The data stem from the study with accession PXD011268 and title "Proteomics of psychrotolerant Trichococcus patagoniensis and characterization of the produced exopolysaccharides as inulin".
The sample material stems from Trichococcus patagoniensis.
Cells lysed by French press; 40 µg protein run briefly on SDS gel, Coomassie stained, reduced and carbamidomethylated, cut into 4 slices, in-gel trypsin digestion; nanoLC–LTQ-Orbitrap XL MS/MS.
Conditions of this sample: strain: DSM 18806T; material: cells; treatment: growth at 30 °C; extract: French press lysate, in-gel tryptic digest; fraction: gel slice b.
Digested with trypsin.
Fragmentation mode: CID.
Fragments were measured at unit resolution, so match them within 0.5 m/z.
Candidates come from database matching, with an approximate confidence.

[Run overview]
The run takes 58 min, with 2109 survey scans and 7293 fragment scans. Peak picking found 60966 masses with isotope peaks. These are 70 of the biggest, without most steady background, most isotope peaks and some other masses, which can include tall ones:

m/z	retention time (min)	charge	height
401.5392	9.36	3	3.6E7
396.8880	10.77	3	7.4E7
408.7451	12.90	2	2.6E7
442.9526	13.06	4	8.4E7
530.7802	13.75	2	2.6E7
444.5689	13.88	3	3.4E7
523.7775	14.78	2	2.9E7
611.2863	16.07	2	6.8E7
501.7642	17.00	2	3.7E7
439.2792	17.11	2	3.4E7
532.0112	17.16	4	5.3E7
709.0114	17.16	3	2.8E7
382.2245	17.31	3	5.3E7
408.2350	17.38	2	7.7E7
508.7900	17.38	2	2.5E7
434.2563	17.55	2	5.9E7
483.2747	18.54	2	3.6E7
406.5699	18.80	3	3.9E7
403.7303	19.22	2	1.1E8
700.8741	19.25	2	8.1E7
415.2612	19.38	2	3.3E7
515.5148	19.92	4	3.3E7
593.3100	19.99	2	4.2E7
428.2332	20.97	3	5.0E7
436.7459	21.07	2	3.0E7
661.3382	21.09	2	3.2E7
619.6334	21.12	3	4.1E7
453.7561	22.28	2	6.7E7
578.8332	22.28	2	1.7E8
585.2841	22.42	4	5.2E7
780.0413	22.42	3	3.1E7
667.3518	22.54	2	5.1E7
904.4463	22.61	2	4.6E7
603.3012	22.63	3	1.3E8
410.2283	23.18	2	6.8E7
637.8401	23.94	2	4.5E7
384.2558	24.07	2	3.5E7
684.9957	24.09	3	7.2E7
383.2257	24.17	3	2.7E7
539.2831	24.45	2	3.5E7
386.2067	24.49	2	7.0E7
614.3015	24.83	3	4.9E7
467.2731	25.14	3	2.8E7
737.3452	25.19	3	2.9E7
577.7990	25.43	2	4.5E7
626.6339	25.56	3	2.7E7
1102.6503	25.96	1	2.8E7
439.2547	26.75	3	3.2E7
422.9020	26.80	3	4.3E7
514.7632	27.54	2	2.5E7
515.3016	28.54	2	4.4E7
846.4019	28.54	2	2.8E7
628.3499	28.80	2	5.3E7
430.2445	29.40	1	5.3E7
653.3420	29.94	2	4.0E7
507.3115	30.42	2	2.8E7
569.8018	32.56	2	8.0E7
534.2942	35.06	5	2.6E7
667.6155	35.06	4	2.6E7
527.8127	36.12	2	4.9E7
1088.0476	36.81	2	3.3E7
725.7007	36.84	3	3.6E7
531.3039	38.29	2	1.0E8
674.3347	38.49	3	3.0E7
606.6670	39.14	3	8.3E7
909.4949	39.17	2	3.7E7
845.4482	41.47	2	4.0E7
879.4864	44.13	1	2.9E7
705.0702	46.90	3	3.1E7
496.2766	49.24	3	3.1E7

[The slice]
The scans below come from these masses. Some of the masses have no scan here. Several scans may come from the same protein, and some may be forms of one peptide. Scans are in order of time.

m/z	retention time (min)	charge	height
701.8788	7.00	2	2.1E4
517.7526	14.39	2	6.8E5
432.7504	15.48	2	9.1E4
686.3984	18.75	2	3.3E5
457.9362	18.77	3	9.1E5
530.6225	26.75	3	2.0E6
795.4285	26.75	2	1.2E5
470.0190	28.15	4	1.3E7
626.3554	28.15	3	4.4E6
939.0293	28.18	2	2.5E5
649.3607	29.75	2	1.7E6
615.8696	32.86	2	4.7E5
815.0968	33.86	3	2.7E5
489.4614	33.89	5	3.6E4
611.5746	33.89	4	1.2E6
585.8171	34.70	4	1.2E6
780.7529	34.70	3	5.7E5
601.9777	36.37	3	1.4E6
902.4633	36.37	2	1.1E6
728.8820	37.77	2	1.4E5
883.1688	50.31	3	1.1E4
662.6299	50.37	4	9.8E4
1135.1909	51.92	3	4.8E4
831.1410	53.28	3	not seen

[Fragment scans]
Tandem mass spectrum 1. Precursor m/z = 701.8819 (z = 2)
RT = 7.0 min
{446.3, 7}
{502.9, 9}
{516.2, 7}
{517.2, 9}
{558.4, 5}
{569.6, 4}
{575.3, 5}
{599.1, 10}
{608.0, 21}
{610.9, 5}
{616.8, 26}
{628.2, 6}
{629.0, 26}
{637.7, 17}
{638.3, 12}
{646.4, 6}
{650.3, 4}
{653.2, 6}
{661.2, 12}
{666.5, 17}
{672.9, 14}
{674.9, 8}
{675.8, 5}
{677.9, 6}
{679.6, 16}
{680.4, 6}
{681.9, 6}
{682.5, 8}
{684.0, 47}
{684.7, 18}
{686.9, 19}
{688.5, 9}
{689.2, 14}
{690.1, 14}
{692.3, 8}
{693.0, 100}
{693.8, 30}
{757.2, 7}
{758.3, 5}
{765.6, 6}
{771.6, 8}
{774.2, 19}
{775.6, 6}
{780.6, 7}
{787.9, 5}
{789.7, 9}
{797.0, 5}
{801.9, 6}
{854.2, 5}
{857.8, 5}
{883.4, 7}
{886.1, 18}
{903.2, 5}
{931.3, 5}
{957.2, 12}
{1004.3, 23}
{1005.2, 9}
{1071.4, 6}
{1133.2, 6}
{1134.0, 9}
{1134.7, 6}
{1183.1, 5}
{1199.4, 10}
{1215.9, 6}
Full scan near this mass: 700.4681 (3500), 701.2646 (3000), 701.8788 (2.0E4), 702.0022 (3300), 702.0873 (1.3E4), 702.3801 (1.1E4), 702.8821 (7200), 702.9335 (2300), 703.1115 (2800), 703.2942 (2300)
Peptide: AVVETEKEANKGK
Match probability: 99%
From: SSU ribosomal protein S1P (C8U37_10772, A0A2T5ILJ9)
Peaks accounted for:
693.0,precursor-H2O^2
616.8,y11^2
629.0,b6
1004.3,y9
774.2,y7
886.1,b8
957.2,b9
1199.4,b11
1005.2,y9 13C
1071.4,b10
903.2,y8

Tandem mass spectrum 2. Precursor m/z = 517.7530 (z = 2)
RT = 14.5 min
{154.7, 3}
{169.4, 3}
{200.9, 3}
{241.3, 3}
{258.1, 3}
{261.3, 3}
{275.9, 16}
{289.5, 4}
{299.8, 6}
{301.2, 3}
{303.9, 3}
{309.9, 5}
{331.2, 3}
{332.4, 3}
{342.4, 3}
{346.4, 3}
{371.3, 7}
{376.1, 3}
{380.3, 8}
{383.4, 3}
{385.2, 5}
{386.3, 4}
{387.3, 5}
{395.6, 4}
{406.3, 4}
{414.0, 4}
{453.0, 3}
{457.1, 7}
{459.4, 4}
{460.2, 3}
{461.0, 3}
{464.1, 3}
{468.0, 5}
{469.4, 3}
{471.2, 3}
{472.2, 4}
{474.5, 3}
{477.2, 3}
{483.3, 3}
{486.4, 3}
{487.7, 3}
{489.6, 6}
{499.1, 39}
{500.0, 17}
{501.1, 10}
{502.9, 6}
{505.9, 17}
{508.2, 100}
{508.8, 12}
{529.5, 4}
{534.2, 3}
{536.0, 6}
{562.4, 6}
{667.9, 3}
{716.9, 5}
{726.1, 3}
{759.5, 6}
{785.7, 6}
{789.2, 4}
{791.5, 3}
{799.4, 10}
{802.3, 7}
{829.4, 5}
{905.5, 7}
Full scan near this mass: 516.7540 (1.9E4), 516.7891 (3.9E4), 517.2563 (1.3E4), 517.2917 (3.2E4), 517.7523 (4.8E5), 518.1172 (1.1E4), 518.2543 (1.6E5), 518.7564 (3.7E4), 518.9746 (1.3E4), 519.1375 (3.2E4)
Peptide: no reliable match

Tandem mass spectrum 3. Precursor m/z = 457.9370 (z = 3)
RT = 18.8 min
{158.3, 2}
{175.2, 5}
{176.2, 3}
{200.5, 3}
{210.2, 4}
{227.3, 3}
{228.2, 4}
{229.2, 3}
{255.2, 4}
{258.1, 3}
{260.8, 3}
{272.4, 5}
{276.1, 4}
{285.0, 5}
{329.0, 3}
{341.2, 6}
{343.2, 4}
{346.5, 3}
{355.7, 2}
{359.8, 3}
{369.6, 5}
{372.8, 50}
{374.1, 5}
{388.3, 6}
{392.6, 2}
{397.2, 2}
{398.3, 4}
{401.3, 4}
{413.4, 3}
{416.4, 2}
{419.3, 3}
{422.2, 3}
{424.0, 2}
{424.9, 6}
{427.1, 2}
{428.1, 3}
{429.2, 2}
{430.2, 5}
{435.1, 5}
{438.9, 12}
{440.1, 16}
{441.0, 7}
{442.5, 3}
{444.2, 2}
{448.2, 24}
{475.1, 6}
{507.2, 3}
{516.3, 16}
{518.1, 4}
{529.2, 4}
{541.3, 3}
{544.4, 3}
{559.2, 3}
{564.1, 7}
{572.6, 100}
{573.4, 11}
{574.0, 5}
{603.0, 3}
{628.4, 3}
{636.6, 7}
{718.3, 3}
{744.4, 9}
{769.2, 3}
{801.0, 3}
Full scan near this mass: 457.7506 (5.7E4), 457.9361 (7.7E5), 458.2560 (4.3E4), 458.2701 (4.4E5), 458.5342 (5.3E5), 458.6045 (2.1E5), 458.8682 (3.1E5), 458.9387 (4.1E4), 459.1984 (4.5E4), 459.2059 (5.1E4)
Peptide: VKILSIDKENGR
Match probability: 99%
From: SSU ribosomal protein S1P (C8U37_10772, A0A2T5ILJ9)
Peaks accounted for:
572.6,y10^2
516.3,y9^2
341.2,b3
175.2,y1
228.2,b2
718.3,y6

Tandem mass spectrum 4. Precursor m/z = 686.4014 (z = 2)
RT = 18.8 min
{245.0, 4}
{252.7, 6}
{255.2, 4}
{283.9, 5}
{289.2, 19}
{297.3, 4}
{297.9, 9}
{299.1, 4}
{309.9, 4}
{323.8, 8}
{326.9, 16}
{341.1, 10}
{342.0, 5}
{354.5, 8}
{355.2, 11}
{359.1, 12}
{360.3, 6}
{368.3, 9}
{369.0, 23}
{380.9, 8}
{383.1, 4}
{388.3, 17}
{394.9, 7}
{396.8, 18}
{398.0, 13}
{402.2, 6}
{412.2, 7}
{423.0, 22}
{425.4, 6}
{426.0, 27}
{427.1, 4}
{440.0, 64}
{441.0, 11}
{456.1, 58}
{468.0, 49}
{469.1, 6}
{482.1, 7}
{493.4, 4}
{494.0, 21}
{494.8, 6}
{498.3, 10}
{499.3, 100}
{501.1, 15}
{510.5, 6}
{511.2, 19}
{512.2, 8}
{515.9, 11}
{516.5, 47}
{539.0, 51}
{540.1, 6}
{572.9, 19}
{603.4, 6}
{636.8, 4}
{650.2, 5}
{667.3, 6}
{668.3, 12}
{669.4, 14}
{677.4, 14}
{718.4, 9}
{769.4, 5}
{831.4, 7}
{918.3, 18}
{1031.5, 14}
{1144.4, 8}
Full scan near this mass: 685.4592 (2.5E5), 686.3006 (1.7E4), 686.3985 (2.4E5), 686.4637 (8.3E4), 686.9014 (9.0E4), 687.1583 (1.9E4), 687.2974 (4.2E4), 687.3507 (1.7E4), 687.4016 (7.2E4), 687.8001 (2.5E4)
Same neutral mass as scan 3, in a different charge state and at about the same time. Recurring here: scan 3's b3, y6, y9^2 and y10^2.
Peptide: VKILSIDKENGR
Match probability: 99%
From: SSU ribosomal protein S1P (C8U37_10772, A0A2T5ILJ9)
Peaks accounted for:
516.5,y9^2
572.9,y10^2
918.3,y8
1031.5,y9
677.4,precursor-H2O^2
341.1,b3
718.4,y6
831.4,y7
603.4,y5
769.4,b7

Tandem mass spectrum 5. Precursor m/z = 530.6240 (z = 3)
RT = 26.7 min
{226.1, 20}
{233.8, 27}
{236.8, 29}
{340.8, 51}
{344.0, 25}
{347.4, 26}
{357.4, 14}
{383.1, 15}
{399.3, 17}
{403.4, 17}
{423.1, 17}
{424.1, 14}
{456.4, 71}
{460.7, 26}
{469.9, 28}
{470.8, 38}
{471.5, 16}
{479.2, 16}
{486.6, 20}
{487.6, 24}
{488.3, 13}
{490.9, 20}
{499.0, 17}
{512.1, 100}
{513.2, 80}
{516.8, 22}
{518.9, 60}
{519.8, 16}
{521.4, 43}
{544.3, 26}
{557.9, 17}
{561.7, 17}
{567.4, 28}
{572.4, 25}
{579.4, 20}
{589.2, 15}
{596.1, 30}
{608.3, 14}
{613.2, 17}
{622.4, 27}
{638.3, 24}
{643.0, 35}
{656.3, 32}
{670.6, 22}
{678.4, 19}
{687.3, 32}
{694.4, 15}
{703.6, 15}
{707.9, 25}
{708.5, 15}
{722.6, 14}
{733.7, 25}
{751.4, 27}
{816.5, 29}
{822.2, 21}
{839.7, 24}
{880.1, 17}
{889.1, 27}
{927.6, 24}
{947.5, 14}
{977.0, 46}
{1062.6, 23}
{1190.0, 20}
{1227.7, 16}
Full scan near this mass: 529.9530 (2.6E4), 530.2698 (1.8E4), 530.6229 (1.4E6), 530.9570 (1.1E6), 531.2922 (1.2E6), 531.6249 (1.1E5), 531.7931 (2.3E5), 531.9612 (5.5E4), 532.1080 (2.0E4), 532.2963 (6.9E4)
Peptide: [-17.0265]-QIKDKENGSFLLSK
Match probability: 95%
From: SSU ribosomal protein S1P (C8U37_10772, A0A2T5ILJ9)
Peaks accounted for:
456.4,y12^3
622.4,b11^2
751.4,y7
347.4,y3
579.4,b5-NH3
561.7,y10^2
589.2,y5-H2O
694.4,y6
722.6,b13^2

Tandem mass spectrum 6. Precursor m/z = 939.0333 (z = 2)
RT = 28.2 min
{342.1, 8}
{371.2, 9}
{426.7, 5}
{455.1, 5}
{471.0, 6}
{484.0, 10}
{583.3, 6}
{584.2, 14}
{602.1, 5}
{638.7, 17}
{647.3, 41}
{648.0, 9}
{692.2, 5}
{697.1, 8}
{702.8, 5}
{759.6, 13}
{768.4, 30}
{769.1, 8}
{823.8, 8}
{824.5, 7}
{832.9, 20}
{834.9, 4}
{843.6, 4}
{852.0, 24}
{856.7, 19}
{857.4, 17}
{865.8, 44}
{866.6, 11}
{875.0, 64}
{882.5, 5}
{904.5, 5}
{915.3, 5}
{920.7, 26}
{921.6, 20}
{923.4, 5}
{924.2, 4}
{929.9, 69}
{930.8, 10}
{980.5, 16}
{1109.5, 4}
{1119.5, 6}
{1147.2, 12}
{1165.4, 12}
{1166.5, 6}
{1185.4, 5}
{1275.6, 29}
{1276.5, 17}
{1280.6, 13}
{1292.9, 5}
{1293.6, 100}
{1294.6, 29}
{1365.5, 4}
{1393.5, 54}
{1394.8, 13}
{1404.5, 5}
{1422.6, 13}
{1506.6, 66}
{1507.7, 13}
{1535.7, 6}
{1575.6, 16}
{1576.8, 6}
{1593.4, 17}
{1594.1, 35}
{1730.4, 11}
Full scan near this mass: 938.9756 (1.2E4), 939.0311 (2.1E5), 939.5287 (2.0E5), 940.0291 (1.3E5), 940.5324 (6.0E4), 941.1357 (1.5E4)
Peptide: IVELEPSENRLILSHK
Match probability: 99%
From: SSU ribosomal protein S1P (C8U37_10772, A0A2T5ILJ9)
Peaks accounted for:
1293.6,y11
929.9,precursor-H2O^2
1506.6,b13
1393.5,b12
865.8,b15^2
647.3,y11^2
768.4,b7
1294.6,y11 13C
1275.6,y11-H2O
832.9,y14^2
1276.5,y11-H2O 13C
980.5,y8
584.2,b5
1507.7,b13 13C
1280.6,b11
759.6,y13-H2O^2
1422.6,y12
484.0,y4
371.2,y3
342.1,b3
1535.7,y13
455.1,b4
882.5,y15^2
702.8,y12-H2O^2
1404.5,y12-H2O
692.2,y6-H2O
1109.5,y9

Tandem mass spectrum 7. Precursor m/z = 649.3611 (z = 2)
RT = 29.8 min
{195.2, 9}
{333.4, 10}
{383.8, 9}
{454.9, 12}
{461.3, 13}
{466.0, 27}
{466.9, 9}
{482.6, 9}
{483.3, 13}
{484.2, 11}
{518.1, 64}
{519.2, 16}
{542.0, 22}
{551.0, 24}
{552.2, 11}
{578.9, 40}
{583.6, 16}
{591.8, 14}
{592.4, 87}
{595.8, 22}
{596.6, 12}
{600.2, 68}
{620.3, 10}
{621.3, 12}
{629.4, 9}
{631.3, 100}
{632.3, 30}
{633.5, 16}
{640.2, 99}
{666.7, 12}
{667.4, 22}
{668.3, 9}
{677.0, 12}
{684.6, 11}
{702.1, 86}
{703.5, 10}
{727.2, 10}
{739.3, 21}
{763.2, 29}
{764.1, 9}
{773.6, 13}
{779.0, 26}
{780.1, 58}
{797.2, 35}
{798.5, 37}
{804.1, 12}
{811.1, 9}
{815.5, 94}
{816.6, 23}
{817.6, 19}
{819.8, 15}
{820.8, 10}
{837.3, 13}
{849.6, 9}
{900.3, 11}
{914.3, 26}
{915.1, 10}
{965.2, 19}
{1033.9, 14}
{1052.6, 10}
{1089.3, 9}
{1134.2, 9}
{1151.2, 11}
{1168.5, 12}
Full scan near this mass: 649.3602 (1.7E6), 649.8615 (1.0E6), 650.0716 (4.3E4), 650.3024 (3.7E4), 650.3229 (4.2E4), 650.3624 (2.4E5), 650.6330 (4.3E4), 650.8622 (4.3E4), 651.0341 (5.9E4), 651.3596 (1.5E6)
Peptide: NPGDVLAIGQSVK
Match probability: 99%
From: SSU ribosomal protein S1P (C8U37_10772, A0A2T5ILJ9)
Peaks accounted for:
631.3,y6
640.2,precursor-H2O^2
815.5,y8
592.4,y12^2
702.1,y7
518.1,y5
780.1,b8
632.3,y6 13C
763.2,b8-NH3
466.0,b5-NH3
914.3,y9
816.6,y8 13C
965.2,b10
519.2,y5 13C
837.3,b9
454.9,a5
1151.2,b12
383.8,b4
466.9,b5-NH3 13C
764.1,b8-NH3 13C

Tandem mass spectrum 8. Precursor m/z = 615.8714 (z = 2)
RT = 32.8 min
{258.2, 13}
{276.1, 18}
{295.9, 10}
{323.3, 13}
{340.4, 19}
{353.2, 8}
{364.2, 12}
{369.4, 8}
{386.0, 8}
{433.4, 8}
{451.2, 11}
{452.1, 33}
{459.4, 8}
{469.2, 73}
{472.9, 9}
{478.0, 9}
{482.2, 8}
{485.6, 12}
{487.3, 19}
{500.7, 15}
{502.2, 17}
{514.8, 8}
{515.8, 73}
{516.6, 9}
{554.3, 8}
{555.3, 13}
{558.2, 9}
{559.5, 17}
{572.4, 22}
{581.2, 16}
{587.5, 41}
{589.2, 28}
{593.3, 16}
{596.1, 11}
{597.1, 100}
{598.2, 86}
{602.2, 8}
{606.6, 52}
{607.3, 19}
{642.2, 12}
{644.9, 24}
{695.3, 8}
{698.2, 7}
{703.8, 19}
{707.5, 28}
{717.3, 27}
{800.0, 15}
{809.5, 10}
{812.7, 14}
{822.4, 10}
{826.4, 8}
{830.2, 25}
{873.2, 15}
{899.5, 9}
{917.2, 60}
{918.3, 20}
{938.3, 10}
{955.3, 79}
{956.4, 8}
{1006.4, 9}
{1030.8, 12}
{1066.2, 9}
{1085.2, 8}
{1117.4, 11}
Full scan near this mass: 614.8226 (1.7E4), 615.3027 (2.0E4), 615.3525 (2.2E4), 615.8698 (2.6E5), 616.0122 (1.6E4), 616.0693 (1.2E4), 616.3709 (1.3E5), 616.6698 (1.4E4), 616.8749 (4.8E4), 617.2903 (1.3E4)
Peptide: LSLSIKALEEK
Match probability: 99%
From: SSU ribosomal protein S1P (C8U37_10772, A0A2T5ILJ9)
Peaks accounted for:
955.3,b9
515.8,y9^2
917.2,y8
606.6,precursor-H2O^2
589.2,y5
717.3,y6
830.2,y7
918.3,y8 13C
276.1,y2
642.2,b6
1117.4,y10
938.3,b9-NH3
295.9,b3-H2O
459.4,y8^2
695.3,b7-H2O
956.4,b9 13C
826.4,b8

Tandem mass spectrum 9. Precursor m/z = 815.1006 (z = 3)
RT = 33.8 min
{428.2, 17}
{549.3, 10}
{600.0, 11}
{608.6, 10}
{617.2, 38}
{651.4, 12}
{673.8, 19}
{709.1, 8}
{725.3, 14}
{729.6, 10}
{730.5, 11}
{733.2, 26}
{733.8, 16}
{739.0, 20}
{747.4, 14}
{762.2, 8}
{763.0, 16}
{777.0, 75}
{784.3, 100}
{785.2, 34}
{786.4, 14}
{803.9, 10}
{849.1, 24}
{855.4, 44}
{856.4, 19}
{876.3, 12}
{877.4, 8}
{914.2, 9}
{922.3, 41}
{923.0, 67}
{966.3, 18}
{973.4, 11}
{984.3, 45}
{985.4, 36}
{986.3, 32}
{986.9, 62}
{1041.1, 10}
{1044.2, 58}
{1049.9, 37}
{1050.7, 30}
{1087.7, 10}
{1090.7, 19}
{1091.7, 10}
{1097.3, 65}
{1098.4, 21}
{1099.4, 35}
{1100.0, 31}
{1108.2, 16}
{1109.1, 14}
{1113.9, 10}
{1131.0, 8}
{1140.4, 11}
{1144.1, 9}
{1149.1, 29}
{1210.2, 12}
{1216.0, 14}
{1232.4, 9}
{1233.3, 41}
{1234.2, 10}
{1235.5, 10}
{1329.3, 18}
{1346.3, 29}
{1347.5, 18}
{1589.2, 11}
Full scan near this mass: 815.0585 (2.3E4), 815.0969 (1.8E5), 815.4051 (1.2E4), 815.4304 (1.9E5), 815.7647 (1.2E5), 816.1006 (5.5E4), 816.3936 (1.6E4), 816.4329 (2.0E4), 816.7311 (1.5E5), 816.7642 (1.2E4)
Peptide: DIQDKFENNEIIEAPVKDVVK
Match probability: 99%
From: SSU ribosomal protein S1P (C8U37_10772, A0A2T5ILJ9)
Peaks accounted for:
784.3,y7
777.0,y20^3
923.0,y16^2
1097.3,y10
986.9,y17^2
1044.2,y18^2
984.3,y9
855.4,y8
1233.3,b10
617.2,b10^2
1049.9,b18^2
1099.4,b19^2
785.2,y7 13C
1149.1,b20^2
1346.3,b11
849.1,y15^2
1098.4,y10 13C
739.0,y19^3
673.8,b11^2
856.4,y8 13C
966.3,y9-H2O
428.2,y8^2
1108.2,y19^2
876.3,b7
600.0,b5
730.5,b12^2
1234.2,b10 13C
549.3,y10^2
877.4,b7 13C

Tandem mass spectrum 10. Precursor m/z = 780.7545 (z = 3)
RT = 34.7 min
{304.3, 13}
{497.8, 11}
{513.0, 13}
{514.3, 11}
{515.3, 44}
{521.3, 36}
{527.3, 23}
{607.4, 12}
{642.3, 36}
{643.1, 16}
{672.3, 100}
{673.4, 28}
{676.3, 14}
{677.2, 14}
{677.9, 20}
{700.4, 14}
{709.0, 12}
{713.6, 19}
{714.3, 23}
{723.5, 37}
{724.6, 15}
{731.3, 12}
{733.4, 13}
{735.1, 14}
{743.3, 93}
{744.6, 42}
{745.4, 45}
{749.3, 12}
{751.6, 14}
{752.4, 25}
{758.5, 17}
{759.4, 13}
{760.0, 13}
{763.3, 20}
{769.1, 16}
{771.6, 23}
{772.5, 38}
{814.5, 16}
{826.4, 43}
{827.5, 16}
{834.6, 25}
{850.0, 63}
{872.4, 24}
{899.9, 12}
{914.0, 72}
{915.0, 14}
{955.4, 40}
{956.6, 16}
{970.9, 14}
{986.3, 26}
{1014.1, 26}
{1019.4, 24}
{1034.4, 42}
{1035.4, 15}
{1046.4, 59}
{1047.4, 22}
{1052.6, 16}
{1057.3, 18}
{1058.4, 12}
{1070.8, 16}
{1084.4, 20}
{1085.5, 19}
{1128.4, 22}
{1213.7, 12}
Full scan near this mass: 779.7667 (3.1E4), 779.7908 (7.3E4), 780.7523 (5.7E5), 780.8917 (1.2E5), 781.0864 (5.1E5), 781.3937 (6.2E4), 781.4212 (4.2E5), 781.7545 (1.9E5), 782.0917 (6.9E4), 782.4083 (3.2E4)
Relative to scan 8, this peptide measures about 1109.51 Da heavier. The peaks in common include scan 8's b8 and b9. Shifted by that mass, divided by the ion's charge: that scan's y8^2 to 1014.1 (y19^2 here).
Peptide: LSLSIKALEEKAANEAPAAEER
Match probability: 99%
From: SSU ribosomal protein S1P (C8U37_10772, A0A2T5ILJ9)
Peaks accounted for:
672.3,y6
743.3,y7
914.0,y17^2
850.0,y16^2
826.4,b8
955.4,b9
642.3,b6 or b12^2
673.4,y6 13C
986.3,y9
1014.1,y19^2
1019.4,b20^2
872.4,y8
1128.4,y11
677.9,b13^2
1057.3,y10
814.5,y15^2
827.5,b8 13C
956.6,b9 13C
970.9,y18^2
735.1,b14^2
1058.4,y10 13C
514.3,b5

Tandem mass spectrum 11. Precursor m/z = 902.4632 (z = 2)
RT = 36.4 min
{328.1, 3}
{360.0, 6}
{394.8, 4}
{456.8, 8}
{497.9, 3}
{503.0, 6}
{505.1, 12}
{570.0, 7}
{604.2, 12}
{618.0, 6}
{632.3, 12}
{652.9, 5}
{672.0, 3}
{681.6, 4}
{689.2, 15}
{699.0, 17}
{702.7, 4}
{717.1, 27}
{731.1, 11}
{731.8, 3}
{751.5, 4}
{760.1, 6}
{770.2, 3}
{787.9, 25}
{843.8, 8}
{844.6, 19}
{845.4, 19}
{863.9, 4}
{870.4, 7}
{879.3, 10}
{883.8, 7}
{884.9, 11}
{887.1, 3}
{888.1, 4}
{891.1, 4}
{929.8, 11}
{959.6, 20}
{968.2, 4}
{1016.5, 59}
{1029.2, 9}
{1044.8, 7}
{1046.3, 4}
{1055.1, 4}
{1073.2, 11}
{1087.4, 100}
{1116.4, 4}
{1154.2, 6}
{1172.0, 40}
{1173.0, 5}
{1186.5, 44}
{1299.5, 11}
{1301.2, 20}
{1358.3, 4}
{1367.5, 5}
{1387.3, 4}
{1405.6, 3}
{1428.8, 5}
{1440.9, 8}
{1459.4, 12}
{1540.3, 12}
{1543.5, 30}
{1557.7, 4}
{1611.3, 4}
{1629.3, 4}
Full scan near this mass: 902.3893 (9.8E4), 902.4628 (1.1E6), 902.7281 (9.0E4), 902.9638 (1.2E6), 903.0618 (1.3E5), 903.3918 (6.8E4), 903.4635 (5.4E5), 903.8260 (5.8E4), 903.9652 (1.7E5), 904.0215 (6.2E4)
Peptide: LM[+15.9949]DELVAGDIVEGTVAR
Match probability: 99%
From: SSU ribosomal protein S1P (C8U37_10772, A0A2T5ILJ9)
Peaks accounted for:
1087.4,y11
1016.5,y10
1186.5,y12
1543.5,y15
717.1,b6
959.6,y9
845.4,b8
844.6,y8
699.0,b6-H2O
689.2,a6
1459.4,b14
632.3,y6
505.1,b4
1299.5,y13
1073.2,b10
731.1,y7
503.0,y5
618.0,b5
1428.8,y14
770.2,b7-H2O
328.1,y3-NH3

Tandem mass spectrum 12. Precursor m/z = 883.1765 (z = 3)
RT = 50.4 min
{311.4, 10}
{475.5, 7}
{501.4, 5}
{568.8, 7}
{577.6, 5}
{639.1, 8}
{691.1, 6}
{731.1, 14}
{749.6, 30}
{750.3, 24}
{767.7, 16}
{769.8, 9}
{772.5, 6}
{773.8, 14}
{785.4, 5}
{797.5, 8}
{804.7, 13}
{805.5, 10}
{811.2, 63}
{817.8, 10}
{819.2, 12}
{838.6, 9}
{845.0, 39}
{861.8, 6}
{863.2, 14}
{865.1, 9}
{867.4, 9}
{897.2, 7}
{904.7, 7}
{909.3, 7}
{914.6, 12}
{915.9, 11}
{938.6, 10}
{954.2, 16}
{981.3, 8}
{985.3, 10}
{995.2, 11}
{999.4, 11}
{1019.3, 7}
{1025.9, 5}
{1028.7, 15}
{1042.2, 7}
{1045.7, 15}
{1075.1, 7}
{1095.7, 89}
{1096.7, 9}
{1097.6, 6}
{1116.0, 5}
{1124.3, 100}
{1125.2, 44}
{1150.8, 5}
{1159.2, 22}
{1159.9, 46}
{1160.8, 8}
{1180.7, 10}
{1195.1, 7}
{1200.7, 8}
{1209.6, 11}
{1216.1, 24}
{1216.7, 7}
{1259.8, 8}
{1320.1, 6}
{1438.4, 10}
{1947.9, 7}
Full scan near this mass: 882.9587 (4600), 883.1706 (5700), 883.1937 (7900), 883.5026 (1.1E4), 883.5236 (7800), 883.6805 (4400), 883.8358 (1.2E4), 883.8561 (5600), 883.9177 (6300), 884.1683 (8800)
Peptide: DTLAGPWNAIAEKAPIGAVLTGVVKR
Match probability: 99%
From: SSU ribosomal protein S1P (C8U37_10772, A0A2T5ILJ9)
Peaks accounted for:
1124.3,y22^2
1095.7,y21^2
811.2,y24^3
1159.9,y23^2
845.0,y25^3
749.6,y22^3
1216.1,y24^2
954.2,y19^2
1045.7,b21^2
804.7,y16^2
1209.6,y12
995.2,b20^2
999.4,y10
1438.4,b14
938.6,b19^2
769.8,y15^2
909.3,b9-NH3
897.2,y18^2
772.5,y7
861.8,y17^2
501.4,y4

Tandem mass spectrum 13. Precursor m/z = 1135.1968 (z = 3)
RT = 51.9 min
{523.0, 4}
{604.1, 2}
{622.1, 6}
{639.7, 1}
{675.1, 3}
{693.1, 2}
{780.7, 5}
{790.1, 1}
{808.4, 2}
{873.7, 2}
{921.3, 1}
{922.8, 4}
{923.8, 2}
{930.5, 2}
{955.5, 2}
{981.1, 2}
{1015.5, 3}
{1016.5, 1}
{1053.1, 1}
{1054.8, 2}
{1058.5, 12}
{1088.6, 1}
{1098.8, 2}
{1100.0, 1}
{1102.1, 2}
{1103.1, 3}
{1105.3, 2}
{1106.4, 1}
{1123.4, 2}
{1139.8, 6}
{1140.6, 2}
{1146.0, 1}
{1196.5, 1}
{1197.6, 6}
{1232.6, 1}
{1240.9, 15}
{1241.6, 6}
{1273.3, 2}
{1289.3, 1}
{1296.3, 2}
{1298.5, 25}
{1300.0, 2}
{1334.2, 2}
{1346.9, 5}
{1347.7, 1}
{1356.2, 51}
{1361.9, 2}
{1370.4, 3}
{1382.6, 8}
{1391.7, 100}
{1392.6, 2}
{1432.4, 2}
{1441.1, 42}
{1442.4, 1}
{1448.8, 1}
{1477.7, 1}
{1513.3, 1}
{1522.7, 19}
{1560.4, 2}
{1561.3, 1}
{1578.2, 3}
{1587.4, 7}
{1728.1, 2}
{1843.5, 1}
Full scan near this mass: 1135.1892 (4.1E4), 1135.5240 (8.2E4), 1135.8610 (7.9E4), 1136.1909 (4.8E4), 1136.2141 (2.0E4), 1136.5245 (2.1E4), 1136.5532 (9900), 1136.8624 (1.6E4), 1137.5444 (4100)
Peptide: TEEYVADDSDGNFTLADLLGDKLSGLKDDSEA
Match probability: 99%
From: SSU ribosomal protein S1P (C8U37_10772, A0A2T5ILJ9)
Peaks accounted for:
1391.7,y27^2
1356.2,y26^2
1441.1,y28^2
1298.5,y25^2
1522.7,y29^2
1240.9,y24^2
1058.5,y30^3
1382.6,y27-H2O^2
1587.4,y30^2
622.1,b5
1197.6,y23^2
1139.8,y22^2
780.7,y15^2
1346.9,y26-H2O^2
523.0,b4
1015.5,y29^3
1370.4,b26^2
675.1,b6-H2O
1578.2,y30-H2O^2
930.5,y18^2

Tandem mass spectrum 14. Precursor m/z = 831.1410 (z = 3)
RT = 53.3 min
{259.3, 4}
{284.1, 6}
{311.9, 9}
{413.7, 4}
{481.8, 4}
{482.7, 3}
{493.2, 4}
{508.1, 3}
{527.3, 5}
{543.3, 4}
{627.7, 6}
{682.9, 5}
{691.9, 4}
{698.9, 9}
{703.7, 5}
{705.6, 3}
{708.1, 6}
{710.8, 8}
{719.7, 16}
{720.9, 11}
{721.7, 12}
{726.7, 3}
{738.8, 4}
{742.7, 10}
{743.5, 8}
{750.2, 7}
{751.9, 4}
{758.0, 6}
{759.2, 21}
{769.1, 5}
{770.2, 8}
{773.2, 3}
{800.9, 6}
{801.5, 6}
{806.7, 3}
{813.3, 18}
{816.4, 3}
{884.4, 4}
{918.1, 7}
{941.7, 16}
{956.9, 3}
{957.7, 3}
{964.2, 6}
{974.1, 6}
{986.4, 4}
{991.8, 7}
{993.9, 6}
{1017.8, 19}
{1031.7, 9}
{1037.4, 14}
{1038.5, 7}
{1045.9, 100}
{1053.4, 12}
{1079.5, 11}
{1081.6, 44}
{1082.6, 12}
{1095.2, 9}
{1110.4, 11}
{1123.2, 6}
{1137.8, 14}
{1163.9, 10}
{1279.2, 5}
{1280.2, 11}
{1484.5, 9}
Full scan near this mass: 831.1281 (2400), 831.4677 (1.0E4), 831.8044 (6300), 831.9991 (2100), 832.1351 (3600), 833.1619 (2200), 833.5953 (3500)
Relative to scan 12, this peptide measures about 156.11 Da lighter. Shifted by that mass, divided by the ion's charge: scan 12's y12 to 1053.4 (y11 here), y21^2 to 1017.8 (y20^2 here), y23^2 to 1081.6 (y22^2 here).
Peptide: DTLAGPWNAIAEKAPIGAVLTGVVK
Match probability: 90%
From: SSU ribosomal protein S1P (C8U37_10772, A0A2T5ILJ9)
Peaks accounted for:
1045.9,b21^2 or y21^2
1081.6,y22^2
759.2,y23^3 or b15-H2O^2
1017.8,y20^2
719.7,b14^2
721.7,y22^3
1053.4,y11
1110.4,b11
710.8,b14-H2O^2

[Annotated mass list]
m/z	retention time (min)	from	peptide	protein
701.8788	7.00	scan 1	AVVETEKEANKGK	SSU ribosomal protein S1P (A0A2T5ILJ9)
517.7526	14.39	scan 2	not assigned	-
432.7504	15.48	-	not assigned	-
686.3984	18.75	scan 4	VKILSIDKENGR	SSU ribosomal protein S1P (A0A2T5ILJ9)
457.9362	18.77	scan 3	VKILSIDKENGR	SSU ribosomal protein S1P (A0A2T5ILJ9)
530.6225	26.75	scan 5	[-17.0265]-QIKDKENGSFLLSK	SSU ribosomal protein S1P (A0A2T5ILJ9)
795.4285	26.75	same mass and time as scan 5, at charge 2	[-17.0265]-QIKDKENGSFLLSK	SSU ribosomal protein S1P (A0A2T5ILJ9)
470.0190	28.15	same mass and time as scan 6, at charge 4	IVELEPSENRLILSHK	SSU ribosomal protein S1P (A0A2T5ILJ9)
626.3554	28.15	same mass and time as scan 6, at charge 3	IVELEPSENRLILSHK	SSU ribosomal protein S1P (A0A2T5ILJ9)
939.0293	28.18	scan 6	IVELEPSENRLILSHK	SSU ribosomal protein S1P (A0A2T5ILJ9)
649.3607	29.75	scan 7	NPGDVLAIGQSVK	SSU ribosomal protein S1P (A0A2T5ILJ9)
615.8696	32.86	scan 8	LSLSIKALEEK	SSU ribosomal protein S1P (A0A2T5ILJ9)
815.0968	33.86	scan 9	DIQDKFENNEIIEAPVKDVVK	SSU ribosomal protein S1P (A0A2T5ILJ9)
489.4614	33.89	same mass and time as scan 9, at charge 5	DIQDKFENNEIIEAPVKDVVK	SSU ribosomal protein S1P (A0A2T5ILJ9)
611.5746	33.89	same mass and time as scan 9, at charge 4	DIQDKFENNEIIEAPVKDVVK	SSU ribosomal protein S1P (A0A2T5ILJ9)
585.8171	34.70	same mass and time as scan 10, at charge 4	LSLSIKALEEKAANEAPAAEER	SSU ribosomal protein S1P (A0A2T5ILJ9)
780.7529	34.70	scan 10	LSLSIKALEEKAANEAPAAEER	SSU ribosomal protein S1P (A0A2T5ILJ9)
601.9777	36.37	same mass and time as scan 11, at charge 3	LM[+15.9949]DELVAGDIVEGTVAR	SSU ribosomal protein S1P (A0A2T5ILJ9)
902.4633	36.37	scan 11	LM[+15.9949]DELVAGDIVEGTVAR	SSU ribosomal protein S1P (A0A2T5ILJ9)
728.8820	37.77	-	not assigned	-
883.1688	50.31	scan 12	DTLAGPWNAIAEKAPIGAVLTGVVKR	SSU ribosomal protein S1P (A0A2T5ILJ9)
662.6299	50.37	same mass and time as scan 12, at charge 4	DTLAGPWNAIAEKAPIGAVLTGVVKR	SSU ribosomal protein S1P (A0A2T5ILJ9)
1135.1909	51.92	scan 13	TEEYVADDSDGNFTLADLLGDKLSGLKDDSEA	SSU ribosomal protein S1P (A0A2T5ILJ9)
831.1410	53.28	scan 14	DTLAGPWNAIAEKAPIGAVLTGVVK	SSU ribosomal protein S1P (A0A2T5ILJ9)

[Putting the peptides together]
- Scans 1, 3, 4, 5, 6, 7, 8, 9, 10, 11, 12, 13 and 14: 12 peptides of SSU ribosomal protein S1P (C8U37_10772, A0A2T5ILJ9). These scans cover residues 93-106, 117-137, 175-220, 249-273, 280-305, 360-381 and 389-420 of its 420 residues.